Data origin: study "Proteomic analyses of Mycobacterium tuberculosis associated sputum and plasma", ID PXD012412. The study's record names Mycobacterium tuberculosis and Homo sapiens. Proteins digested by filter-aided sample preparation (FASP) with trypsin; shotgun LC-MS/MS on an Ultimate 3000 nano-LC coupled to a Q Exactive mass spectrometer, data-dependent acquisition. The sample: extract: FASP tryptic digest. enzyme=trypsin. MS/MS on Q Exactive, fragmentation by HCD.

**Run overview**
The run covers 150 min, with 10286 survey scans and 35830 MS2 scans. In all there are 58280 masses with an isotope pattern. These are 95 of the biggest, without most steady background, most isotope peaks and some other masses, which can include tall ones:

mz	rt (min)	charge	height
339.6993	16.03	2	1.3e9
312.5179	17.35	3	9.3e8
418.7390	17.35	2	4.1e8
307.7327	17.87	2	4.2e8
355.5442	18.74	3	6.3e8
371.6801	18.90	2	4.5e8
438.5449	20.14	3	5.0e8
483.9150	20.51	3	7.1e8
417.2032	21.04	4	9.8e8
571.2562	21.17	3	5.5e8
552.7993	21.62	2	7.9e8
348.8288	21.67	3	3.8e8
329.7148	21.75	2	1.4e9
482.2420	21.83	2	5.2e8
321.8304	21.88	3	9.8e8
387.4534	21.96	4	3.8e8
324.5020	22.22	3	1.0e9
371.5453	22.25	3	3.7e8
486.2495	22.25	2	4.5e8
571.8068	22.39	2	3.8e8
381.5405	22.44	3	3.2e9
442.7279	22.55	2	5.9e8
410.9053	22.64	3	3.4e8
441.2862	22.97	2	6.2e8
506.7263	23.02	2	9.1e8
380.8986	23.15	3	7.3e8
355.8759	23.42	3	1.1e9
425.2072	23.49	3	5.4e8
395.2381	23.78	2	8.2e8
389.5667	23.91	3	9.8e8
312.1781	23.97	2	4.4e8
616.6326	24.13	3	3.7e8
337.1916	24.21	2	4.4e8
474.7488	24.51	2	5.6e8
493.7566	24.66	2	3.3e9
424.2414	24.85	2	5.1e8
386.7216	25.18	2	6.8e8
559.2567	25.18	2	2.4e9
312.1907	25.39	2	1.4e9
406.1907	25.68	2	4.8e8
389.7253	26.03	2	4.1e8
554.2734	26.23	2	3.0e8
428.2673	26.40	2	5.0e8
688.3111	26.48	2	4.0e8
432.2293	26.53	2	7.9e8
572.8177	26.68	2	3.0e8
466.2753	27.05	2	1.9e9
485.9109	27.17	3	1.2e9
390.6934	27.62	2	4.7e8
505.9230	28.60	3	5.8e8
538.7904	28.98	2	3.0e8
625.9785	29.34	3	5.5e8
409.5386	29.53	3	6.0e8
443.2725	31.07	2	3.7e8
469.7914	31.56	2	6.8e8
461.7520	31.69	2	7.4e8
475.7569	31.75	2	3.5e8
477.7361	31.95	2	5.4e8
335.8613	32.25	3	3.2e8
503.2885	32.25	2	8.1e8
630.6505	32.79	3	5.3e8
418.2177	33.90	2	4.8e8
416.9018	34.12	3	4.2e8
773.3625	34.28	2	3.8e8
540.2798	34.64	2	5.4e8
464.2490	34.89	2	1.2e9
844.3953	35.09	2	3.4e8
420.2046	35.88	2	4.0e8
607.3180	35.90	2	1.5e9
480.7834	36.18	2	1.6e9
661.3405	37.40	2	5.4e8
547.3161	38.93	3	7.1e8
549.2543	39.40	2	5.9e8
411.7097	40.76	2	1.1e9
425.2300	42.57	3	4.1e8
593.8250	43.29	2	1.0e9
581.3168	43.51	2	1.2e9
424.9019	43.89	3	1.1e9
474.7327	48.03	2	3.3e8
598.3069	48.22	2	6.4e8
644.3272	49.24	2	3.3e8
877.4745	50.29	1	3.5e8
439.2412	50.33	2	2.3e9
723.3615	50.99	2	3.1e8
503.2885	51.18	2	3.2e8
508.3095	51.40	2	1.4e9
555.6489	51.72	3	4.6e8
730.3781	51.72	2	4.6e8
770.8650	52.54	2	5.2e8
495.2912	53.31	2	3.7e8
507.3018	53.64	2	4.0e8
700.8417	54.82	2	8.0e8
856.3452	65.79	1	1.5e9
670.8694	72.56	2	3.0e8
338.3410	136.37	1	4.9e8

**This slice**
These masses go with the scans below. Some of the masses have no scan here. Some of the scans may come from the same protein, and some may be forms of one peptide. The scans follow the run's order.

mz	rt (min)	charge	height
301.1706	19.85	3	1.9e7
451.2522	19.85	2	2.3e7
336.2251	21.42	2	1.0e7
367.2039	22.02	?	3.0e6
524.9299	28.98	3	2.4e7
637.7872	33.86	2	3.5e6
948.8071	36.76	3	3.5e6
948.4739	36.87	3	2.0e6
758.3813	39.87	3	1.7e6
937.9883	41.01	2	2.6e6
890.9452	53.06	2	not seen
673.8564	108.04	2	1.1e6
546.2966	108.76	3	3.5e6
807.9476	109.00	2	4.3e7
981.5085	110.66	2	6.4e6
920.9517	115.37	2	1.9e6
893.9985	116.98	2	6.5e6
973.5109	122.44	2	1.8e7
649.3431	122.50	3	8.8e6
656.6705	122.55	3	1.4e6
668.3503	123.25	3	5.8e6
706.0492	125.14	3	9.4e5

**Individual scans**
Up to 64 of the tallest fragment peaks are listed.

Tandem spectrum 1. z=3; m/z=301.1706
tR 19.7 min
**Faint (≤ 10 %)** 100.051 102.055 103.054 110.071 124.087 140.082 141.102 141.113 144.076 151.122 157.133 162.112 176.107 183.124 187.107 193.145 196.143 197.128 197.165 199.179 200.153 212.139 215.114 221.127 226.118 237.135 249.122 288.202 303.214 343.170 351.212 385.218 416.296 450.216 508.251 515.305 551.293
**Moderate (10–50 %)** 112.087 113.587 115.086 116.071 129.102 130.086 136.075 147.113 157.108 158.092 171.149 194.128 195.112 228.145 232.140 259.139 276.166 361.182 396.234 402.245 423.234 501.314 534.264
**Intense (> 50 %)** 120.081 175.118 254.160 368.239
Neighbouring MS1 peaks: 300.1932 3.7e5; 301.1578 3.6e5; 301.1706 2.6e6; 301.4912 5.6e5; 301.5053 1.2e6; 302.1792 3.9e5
Rank 1: RPPQFTR (high, 95%)
Protein: Eosinophil cationic protein (RNASE3, P12724)
Fragment matches:
y1 175.118
y2 276.166
y3 423.234
y4 551.293
b2 254.160
b3 351.212
b3++ 176.107
y1-H2O 157.108
y1-NH3 158.092
y2-NH3 259.139
y4-NH3 534.264
b2-NH3 237.135
imm(R-NH3) 112.087
imm(F) 120.081

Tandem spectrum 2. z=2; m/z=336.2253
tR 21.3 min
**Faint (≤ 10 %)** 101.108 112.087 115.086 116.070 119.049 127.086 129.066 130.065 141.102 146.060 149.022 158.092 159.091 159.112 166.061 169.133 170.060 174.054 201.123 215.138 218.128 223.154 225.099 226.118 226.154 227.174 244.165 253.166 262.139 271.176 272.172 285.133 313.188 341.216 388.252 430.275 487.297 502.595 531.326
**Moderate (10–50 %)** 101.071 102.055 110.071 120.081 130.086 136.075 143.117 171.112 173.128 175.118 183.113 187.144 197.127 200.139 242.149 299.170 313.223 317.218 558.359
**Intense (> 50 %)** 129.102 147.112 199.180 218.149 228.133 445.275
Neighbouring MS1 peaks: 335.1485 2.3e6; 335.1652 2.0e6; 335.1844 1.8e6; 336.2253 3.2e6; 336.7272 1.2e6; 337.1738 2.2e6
Rank 1: ILGAVAK (very high, 98%)
Protein: Vinculin (VCL, P18206) (or a close relative)
Fragment matches:
y1 147.112
y2 218.149
y3 317.218
y4 388.252
y5 445.275
y6 558.359
b2 227.174
y1-H2O 129.102
y1-NH3 130.086
y2-H2O 200.139
y2-NH3 201.123
a2 199.180
internal GAV 228.133
internal LGA 242.149
internal GAVA 299.170
internal LGAV 341.216
imm(K) 101.108

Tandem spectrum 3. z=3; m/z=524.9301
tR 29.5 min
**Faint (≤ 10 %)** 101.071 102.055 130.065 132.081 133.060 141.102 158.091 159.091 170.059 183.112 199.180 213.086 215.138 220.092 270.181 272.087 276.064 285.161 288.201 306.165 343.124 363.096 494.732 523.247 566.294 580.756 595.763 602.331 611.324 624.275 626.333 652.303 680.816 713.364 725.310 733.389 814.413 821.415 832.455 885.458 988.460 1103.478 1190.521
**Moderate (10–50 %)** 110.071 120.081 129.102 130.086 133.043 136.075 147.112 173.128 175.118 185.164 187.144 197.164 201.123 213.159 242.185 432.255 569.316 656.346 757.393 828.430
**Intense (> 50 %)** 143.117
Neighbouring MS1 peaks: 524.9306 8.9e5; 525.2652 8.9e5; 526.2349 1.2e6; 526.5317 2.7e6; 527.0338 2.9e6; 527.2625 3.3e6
Rank 1: [+57.0215]-LVLSDC[+57.0215]ATSHGSLR (moderate, 65%); alternatively LVLSD[+57.0215]C[+57.0215]ATSHGSLR (very low, 10%)
The doubt is over which residue is modified.
Protein: BPI fold-containing family B member 1 (BPIFB1, Q8TDL5), if the peptide is right
Fragment matches (best match):
y1 175.118
y2 288.201
y4 432.255
y5 569.316
y5++ 285.161
y6 656.346
y7 757.393
y8 828.430
y9 988.460
y9++ 494.732
y10 1103.478
y11 1190.521
y11++ 595.763
y12++ 652.303
b2 270.181
y1-NH3 158.091
a1 143.117
a2 242.185
internal LS-CO 173.128
internal LS-H2O 183.112
internal VL-CO 185.164
internal LS 201.123
internal VL 213.159
internal DC[+57.0215] 276.064
internal SDC[+57.0215] 363.096
imm(H) 110.071
imm(C(cam)) 133.043

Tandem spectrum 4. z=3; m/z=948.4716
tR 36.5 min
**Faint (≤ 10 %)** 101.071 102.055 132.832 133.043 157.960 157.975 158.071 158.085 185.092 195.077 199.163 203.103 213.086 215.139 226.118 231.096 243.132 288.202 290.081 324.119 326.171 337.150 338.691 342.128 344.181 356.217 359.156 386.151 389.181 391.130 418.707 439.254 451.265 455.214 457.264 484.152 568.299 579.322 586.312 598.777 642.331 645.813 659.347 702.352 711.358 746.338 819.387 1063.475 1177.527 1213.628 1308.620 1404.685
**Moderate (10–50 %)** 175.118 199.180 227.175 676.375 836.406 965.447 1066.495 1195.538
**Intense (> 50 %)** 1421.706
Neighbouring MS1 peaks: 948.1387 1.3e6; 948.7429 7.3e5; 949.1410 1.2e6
Rank 1: no reliable match

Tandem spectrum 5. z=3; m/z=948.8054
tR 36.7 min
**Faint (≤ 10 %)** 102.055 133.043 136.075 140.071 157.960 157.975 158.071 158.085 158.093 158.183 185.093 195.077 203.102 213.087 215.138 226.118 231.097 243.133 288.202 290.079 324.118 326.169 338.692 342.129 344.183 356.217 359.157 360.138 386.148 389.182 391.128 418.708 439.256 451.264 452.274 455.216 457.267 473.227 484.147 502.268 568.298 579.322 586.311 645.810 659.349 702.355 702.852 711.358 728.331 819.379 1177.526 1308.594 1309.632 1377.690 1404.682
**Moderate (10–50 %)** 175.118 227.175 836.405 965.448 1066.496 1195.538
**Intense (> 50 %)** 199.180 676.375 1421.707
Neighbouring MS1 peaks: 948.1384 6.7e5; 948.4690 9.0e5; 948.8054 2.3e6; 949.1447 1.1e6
Rank 1: no peptide assigned

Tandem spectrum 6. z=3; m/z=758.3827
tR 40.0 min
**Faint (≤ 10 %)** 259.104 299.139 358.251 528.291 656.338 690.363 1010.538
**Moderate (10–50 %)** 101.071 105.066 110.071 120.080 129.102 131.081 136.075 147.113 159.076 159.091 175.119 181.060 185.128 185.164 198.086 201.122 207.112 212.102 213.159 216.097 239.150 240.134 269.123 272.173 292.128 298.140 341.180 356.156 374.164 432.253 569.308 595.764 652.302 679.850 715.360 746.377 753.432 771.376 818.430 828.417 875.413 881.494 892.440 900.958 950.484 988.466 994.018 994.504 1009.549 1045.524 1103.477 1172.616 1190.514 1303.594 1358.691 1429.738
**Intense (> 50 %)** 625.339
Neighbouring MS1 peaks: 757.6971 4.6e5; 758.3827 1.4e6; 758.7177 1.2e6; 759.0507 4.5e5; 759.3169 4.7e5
Rank 1: TSASGPTRLVLSDC[+57.0215]ATSHGSLR (high, 90%)
Protein: BPI fold-containing family B member 1 (BPIFB1, Q8TDL5)
Fragment matches:
y1 175.119
y4 432.253
y5 569.308
y6 656.338
y8 828.417
y9 988.466
y10 1103.477
y11 1190.514
y11++ 595.764
y12 1303.594
y12++ 652.302
imm(H) 110.071

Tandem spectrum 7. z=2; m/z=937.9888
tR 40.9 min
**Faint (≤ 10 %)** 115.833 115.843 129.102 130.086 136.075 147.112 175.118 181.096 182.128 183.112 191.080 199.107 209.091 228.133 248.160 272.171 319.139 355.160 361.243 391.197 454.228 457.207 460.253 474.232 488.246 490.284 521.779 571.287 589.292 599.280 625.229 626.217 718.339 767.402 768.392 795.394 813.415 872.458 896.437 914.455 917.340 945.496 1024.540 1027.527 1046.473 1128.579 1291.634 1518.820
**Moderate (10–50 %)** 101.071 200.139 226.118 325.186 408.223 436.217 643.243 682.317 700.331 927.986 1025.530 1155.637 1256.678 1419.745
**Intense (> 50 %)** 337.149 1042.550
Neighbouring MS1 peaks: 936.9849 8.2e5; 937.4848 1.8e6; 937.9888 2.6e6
Rank 1: no peptide assigned
A peptide near this m/z would explain some peaks: EPQVYTLPPSRDELTK [z=2] - y1 147.112, y2 248.160, b3 355.160, y3 361.243, b4 454.228, y4 490.284, b6 718.339, y8 945.496, b9 1025.530, y9 1042.550, y10 1155.637, y11 1256.678, y12 1419.745, y13 1518.820

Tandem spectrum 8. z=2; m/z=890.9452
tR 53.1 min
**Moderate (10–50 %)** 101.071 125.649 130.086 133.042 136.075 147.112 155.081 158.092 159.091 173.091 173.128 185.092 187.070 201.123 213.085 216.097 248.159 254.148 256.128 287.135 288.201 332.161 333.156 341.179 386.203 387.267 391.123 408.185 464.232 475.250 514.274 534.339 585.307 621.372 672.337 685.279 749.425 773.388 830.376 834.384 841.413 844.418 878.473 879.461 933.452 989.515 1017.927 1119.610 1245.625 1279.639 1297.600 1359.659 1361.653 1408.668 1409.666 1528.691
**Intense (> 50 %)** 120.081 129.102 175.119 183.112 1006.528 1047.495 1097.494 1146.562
Rank 1: VTATEC[+57.0215]IQEQSFVIR (very high, 99%)
Protein: Integrin beta-2 (ITGB2, P05107)
Fragment matches:
y1 175.119
y2 288.201
y3 387.267
y4 534.339
y5 621.372
y6 749.425
y7 878.473
y8 1006.528
y9 1119.610
y10 1279.639
y11 1408.668
y14++ 841.413
b2 201.123
y1-NH3 158.092
y8-NH3 989.515
b2-H2O 183.112
b3-H2O 254.148
a2 173.128
imm(Q) 101.071
imm(F) 120.081
imm(C(cam)) 133.042
y11 isotope 1409.666

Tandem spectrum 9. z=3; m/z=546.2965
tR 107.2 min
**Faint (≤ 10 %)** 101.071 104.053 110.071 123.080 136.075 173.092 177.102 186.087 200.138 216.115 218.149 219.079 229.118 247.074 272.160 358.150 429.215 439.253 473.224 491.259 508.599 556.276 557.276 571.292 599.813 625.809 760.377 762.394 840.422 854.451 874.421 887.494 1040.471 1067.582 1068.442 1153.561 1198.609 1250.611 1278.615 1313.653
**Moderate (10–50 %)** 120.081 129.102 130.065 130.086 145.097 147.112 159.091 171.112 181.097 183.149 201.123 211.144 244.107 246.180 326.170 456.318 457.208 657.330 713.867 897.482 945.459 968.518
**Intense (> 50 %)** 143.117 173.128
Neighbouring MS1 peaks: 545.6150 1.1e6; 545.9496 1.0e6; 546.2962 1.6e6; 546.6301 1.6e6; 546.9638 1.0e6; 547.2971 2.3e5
Rank 1: unknown

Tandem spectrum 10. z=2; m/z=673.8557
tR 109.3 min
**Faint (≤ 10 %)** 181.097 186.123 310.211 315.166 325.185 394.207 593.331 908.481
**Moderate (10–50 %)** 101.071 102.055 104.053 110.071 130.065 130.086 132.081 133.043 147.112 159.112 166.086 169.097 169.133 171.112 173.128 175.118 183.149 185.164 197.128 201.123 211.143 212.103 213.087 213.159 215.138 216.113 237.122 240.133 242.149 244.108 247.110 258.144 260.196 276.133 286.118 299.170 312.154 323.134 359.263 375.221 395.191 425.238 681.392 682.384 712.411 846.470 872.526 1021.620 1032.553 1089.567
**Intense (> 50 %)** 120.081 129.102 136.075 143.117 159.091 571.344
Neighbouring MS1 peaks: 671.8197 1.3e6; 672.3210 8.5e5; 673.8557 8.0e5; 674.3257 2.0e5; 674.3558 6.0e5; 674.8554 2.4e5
Rank 1: SGIGWFQPDVLK (very high, 99%)
Protein: BPI fold-containing family B member 1 (BPIFB1, Q8TDL5)
Fragment matches:
y1 147.112
y2 260.196
y3 359.263
y5 571.344
y7 846.470
y8 1032.553
y9 1089.567
b3 258.144
b4 315.166
y1-H2O 129.102
y1-NH3 130.086
y6-H2O 681.392
b3-H2O 240.133
internal PDV 312.154
internal PDVL 425.238
imm(Q) 101.071
imm(F) 120.081
imm(W) 159.091

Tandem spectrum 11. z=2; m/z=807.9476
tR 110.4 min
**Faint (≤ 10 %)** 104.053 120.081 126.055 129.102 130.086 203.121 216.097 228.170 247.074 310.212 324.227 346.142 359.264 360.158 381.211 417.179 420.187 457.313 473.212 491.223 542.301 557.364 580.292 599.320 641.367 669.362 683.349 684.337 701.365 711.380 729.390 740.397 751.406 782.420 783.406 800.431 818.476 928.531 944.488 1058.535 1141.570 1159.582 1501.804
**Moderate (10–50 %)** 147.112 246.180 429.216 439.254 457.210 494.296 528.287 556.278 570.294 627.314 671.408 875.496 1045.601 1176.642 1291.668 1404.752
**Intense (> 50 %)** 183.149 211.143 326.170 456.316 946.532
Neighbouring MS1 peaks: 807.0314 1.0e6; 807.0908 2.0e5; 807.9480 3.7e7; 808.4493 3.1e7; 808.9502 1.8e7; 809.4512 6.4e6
Rank 1: IPLDMVAGFNTPLVK (very high, 99%)
Protein: BPI fold-containing family B member 1 (BPIFB1, Q8TDL5)
Fragment matches:
y1 147.112
y2 246.180
y3 359.264
y4 456.316
y5 557.364
y6 671.408
y7 818.476
y8 875.496
y9 946.532
y10 1045.601
y11 1176.642
y12 1291.668
y13 1404.752
y14 1501.804
y14++ 751.406
b2 211.143
b3 324.227
b4 439.254
b5 570.294
b6 669.362
b7 740.397
b9 944.488
b10 1058.535
b11 1159.582
y1-H2O 129.102
y1-NH3 130.086
y2-H2O 228.170
b11-H2O 1141.570
a2 183.149
a5 542.301
a6 641.367
internal NT 216.097
internal DM 247.074
internal PLV 310.212
internal PLD 326.170
internal DMV 346.142
internal LDM 360.158
internal DMVA 417.179
internal GFNT 420.187
internal PLDM 457.210
internal PLDMV 556.278
internal PLDMVA 627.314
imm(M) 104.053
imm(F) 120.081

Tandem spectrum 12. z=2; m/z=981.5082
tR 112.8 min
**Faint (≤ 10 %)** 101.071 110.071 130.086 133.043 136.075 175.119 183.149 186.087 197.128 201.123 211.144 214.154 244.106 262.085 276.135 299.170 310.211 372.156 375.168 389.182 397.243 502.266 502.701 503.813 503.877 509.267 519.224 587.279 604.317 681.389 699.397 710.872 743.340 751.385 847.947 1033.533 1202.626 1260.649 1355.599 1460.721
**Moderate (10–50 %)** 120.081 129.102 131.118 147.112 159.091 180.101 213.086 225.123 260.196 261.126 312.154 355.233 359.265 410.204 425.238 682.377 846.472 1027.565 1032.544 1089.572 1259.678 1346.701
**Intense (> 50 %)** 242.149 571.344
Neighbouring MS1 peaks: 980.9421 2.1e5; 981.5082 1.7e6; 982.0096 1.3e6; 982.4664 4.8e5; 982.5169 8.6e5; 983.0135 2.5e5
Relative to scan 10, the neutral mass is about 615.31 Da heavier. Shared peaks include that scan's y1, y2, y3, y5, y7, y8 and y9.
Rank 1: IQLM[+15.9949]NSGIGWFQPDVLK (very high, 99%)
Protein: BPI fold-containing family B member 1 (BPIFB1, Q8TDL5)
Fragment matches:
y1 147.112
y2 260.196
y3 359.265
y5 571.344
y6 699.397
y7 846.472
y8 1032.544
y9 1089.572
y11 1259.678
y12 1346.701
b2 242.149
b3 355.233
b4 502.266
y1-H2O 129.102
y1-NH3 130.086
y6-H2O 681.389
y6-NH3 682.377
b2-NH3 225.123
b7-NH3 743.340
a2 214.154
internal PD 213.086
internal GW 244.106
internal LM[+15.9949] 261.126
internal M[+15.9949]N 262.085
internal FQ 276.135
internal PDV 312.154
internal LM[+15.9949]N 375.168
internal QLM[+15.9949] 389.182
internal PDVL 425.238
imm(Q) 101.071
imm(F) 120.081
imm(W) 159.091

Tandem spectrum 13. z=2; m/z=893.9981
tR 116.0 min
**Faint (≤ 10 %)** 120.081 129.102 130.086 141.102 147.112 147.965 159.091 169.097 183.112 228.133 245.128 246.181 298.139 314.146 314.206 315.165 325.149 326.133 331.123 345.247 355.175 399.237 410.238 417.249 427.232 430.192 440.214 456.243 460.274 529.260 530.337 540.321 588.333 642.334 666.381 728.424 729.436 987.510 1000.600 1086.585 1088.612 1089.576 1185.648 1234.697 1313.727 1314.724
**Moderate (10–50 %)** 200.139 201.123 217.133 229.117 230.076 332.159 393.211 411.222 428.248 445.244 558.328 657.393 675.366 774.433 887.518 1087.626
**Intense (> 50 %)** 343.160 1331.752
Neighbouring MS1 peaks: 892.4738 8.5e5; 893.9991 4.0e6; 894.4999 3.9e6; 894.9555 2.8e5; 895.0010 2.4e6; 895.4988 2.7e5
Rank 1: LDNIPFSLIVSQDVVK (very high, 99%)
Protein: BPI fold-containing family B member 1 (BPIFB1, Q8TDL5)
Fragment matches:
y1 147.112
y2 246.181
y3 345.247
y4 460.274
y5 588.333
y6 675.366
y7 774.433
y8 887.518
y9 1000.600
y10 1087.626
y11 1234.697
y12 1331.752
y12++ 666.381
b2 229.117
b3 343.160
b4 456.243
y1-H2O 129.102
y1-NH3 130.086
y12-NH3 1314.724
b3-H2O 325.149
b3-NH3 326.133
a2 201.123
a3 315.165
a4 428.248
internal NI-CO 200.139
internal PF-CO 217.133
internal NI 228.133
internal DN 230.076
internal PF 245.128
internal SLI 314.206
internal SQD 331.123
internal PFS 332.159
internal VSQD 430.192
internal DNIP 440.214
internal IPFS 445.244
internal PFSLI 558.328
internal PFSLIV 657.393
imm(F) 120.081

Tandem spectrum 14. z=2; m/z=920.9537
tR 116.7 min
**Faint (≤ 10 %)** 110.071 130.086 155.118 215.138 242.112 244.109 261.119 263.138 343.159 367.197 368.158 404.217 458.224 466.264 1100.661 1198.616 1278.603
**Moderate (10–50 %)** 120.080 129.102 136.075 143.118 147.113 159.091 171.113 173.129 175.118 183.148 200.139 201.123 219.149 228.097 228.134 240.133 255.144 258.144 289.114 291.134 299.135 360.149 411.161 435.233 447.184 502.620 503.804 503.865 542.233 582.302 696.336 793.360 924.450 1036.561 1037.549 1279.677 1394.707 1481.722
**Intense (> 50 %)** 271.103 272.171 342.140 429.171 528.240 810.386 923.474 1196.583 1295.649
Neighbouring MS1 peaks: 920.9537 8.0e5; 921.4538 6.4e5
Rank 1: no peptide assigned

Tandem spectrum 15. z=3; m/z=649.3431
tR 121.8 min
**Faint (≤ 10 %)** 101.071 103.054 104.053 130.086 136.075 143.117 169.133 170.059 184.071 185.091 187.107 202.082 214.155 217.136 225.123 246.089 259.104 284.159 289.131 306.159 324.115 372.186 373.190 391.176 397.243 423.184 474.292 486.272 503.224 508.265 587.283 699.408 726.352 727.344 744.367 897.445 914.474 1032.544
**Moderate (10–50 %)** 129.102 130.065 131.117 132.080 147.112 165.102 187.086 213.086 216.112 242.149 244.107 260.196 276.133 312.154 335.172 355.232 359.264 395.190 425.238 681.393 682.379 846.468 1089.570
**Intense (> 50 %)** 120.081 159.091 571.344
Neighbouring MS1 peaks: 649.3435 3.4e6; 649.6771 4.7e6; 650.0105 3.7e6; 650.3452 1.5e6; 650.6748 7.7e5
Relative to scan 12, this peptide measures about 15.99 Da lighter. Recurring here: scan 12's b3, y1, y2, y3, y5, y7, y8 and y9. Shifted by that mass: scan 12's b4 to 486.272.
Rank 1: IQLMNSGIGWFQPDVLK (very high, 99%)
Protein: BPI fold-containing family B member 1 (BPIFB1, Q8TDL5)
Fragment matches:
y1 147.112
y2 260.196
y3 359.264
y4 474.292
y5 571.344
y7 846.468
y8 1032.544
y9 1089.570
b2 242.149
b3 355.232
b4 486.272
b7 744.367
b9 914.474
y1-H2O 129.102
y1-NH3 130.086
y6-H2O 681.393
y6-NH3 682.379
y8-NH3++ 508.265
b2-NH3 225.123
b7-H2O 726.352
b7-NH3 727.344
b9-NH3 897.445
a2 214.155
internal NS-H2O 184.071
internal PD-CO 185.091
internal NS 202.082
internal PD 213.086
internal GW-CO 216.112
internal GW 244.107
internal MN 246.089
internal NSG 259.104
internal FQ 276.133
internal PDV 312.154
internal NSGI 372.186
internal QLM 373.190
internal GWF 391.176
internal PDVL 425.238
imm(Q) 101.071
imm(M) 104.053
imm(F) 120.081
imm(W) 159.091

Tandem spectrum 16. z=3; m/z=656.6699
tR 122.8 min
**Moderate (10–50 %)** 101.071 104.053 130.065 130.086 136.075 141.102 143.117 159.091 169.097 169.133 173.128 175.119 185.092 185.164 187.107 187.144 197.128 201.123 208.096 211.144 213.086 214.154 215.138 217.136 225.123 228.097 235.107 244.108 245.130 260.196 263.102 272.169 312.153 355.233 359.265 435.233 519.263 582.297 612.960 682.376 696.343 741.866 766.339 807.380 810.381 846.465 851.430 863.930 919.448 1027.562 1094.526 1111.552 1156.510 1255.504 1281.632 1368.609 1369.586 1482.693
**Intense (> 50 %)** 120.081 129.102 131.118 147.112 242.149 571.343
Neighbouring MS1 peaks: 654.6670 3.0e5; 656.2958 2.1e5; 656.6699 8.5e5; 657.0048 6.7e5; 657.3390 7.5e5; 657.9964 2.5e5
Rank 1: unidentified

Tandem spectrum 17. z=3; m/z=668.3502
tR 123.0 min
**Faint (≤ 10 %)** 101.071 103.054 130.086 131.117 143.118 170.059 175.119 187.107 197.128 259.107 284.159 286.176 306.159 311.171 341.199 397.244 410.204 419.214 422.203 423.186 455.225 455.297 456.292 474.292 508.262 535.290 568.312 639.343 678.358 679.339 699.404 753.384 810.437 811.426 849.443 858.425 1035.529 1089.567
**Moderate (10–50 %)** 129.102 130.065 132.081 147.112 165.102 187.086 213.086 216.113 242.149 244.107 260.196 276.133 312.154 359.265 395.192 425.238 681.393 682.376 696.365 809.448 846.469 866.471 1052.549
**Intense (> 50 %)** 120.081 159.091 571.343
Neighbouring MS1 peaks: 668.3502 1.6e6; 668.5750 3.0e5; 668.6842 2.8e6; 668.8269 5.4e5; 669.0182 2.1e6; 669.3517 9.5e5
Rank 1: IQLM[+57.0215]NSGIGWFQPDVLK (low, 45%)
Protein: BPI fold-containing family B member 1 (BPIFB1, Q8TDL5), if the peptide is right
Fragment matches:
y1 147.112
y2 260.196
y3 359.265
y4 474.292
y5 571.343
y5++ 286.176
y6 699.404
y7 846.469
y9 1089.567
b2 242.149
y1-H2O 129.102
y1-NH3 130.086
y6-H2O 681.393
y6-NH3 682.376
y6-H2O++ 341.199
y8-NH3++ 508.262
internal PD 213.086
internal GW-CO 216.113
internal GW 244.107
internal FQ 276.133
internal PDV 312.154
internal PDVL 425.238
imm(Q) 101.071
imm(F) 120.081
imm(W) 159.091

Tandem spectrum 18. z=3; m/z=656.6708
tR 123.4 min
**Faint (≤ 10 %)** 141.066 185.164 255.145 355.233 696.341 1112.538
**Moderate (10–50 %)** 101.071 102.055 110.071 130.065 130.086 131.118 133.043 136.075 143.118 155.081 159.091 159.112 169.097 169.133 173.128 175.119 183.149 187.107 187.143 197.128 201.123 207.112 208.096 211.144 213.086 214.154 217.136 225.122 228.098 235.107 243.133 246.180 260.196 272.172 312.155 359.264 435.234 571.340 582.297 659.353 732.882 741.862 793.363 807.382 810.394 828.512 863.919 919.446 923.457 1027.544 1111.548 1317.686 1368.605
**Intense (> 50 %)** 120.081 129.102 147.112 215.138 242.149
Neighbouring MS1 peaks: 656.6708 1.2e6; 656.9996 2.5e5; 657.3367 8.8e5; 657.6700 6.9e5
Rank 1: IQLMNSGIGWFQPDVLK with a sodium ion in place of a proton (+21.982 Da); the site is not settled (low, 40%)
Protein: BPI fold-containing family B member 1 (BPIFB1, Q8TDL5), if the peptide is right
Fragment matches:
y1 147.112
y2 260.196
y3 359.264
y9 1111.548
y13++ 741.862
y14++ 807.382
b2 242.149
b3 355.233
y1-H2O 129.102
y1-NH3 130.086
y16-NH3++ 919.446
b2-NH3 225.122
a2 214.154
imm(Q) 101.071
imm(F) 120.081
imm(W) 159.091

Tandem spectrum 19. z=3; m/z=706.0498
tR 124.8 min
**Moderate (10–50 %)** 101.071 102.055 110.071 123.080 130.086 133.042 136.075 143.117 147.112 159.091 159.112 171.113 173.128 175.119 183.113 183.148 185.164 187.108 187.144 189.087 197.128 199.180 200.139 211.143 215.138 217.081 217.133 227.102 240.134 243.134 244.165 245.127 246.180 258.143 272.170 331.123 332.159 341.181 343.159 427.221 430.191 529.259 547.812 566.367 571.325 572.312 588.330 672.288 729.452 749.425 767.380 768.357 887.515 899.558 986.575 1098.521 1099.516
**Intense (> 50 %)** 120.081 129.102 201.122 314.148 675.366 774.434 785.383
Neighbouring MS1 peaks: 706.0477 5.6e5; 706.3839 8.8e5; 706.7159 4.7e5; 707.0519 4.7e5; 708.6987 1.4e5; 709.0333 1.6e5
Against scan 13, the neutral mass is about 329.15 Da heavier. The peaks in common include that scan's y1, y2, y5, y6, y7 and y8. Shifted by that mass: scan 13's b4 to 785.383 (b7 here).
Rank 1: MPTLDNIPFSLIVSQDVVK (high, 90%)
Protein: BPI fold-containing family B member 1 (BPIFB1, Q8TDL5)
Fragment matches:
y1 147.112
y2 246.180
y3++ 173.128
y5 588.330
y6 675.366
y7 774.434
y8 887.515
b7 785.383
y1-H2O 129.102
y1-NH3 130.086
b7-H2O 767.380
b7-NH3 768.357
b10-H2O 1098.521
b10-NH3 1099.516
internal PFS-H2O 314.148
internal SQD 331.123
internal PFS 332.159
internal LDN 343.159
internal PTLD 427.221
internal VSQD 430.191
imm(Q) 101.071
imm(F) 120.081

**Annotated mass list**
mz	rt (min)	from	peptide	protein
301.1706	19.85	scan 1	RPPQFTR	RNASE3
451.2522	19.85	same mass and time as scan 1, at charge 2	RPPQFTR	RNASE3
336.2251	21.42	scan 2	ILGAVAK	VCL (or a close relative)
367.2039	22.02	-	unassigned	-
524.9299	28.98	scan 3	[+57.0215]-LVLSDC[+57.0215]ATSHGSLR (uncertain)	BPIFB1, if the peptide is right
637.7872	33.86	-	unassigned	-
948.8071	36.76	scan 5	unassigned	-
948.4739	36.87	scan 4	unassigned	-
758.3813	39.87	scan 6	TSASGPTRLVLSDC[+57.0215]ATSHGSLR	BPIFB1
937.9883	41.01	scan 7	unassigned	-
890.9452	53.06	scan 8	VTATEC[+57.0215]IQEQSFVIR	ITGB2
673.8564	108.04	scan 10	SGIGWFQPDVLK	BPIFB1
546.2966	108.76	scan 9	unassigned	-
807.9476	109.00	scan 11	IPLDMVAGFNTPLVK	BPIFB1
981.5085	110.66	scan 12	IQLM[+15.9949]NSGIGWFQPDVLK	BPIFB1
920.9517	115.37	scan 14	unassigned	-
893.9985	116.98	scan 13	LDNIPFSLIVSQDVVK	BPIFB1
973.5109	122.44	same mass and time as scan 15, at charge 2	IQLMNSGIGWFQPDVLK	BPIFB1
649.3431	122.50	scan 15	IQLMNSGIGWFQPDVLK	BPIFB1
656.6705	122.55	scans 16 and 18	IQLMNSGIGWFQPDVLK + a sodium ion in place of a proton (+21.982 Da) (site open) (only a guess)	BPIFB1, if the peptide is right
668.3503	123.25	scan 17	IQLM[+57.0215]NSGIGWFQPDVLK (only a guess)	BPIFB1, if the peptide is right
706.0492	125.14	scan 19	MPTLDNIPFSLIVSQDVVK	BPIFB1

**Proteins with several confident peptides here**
- Scans 6, 10, 11, 12, 13, 15 and 19: 6 peptides of BPI fold-containing family B member 1 (BPIFB1, Q8TDL5). These scans cover residues 112-126, 145-166, 272-290 and 407-423 of its 484 residues. Scans 3, 17 and 18 may belong here too.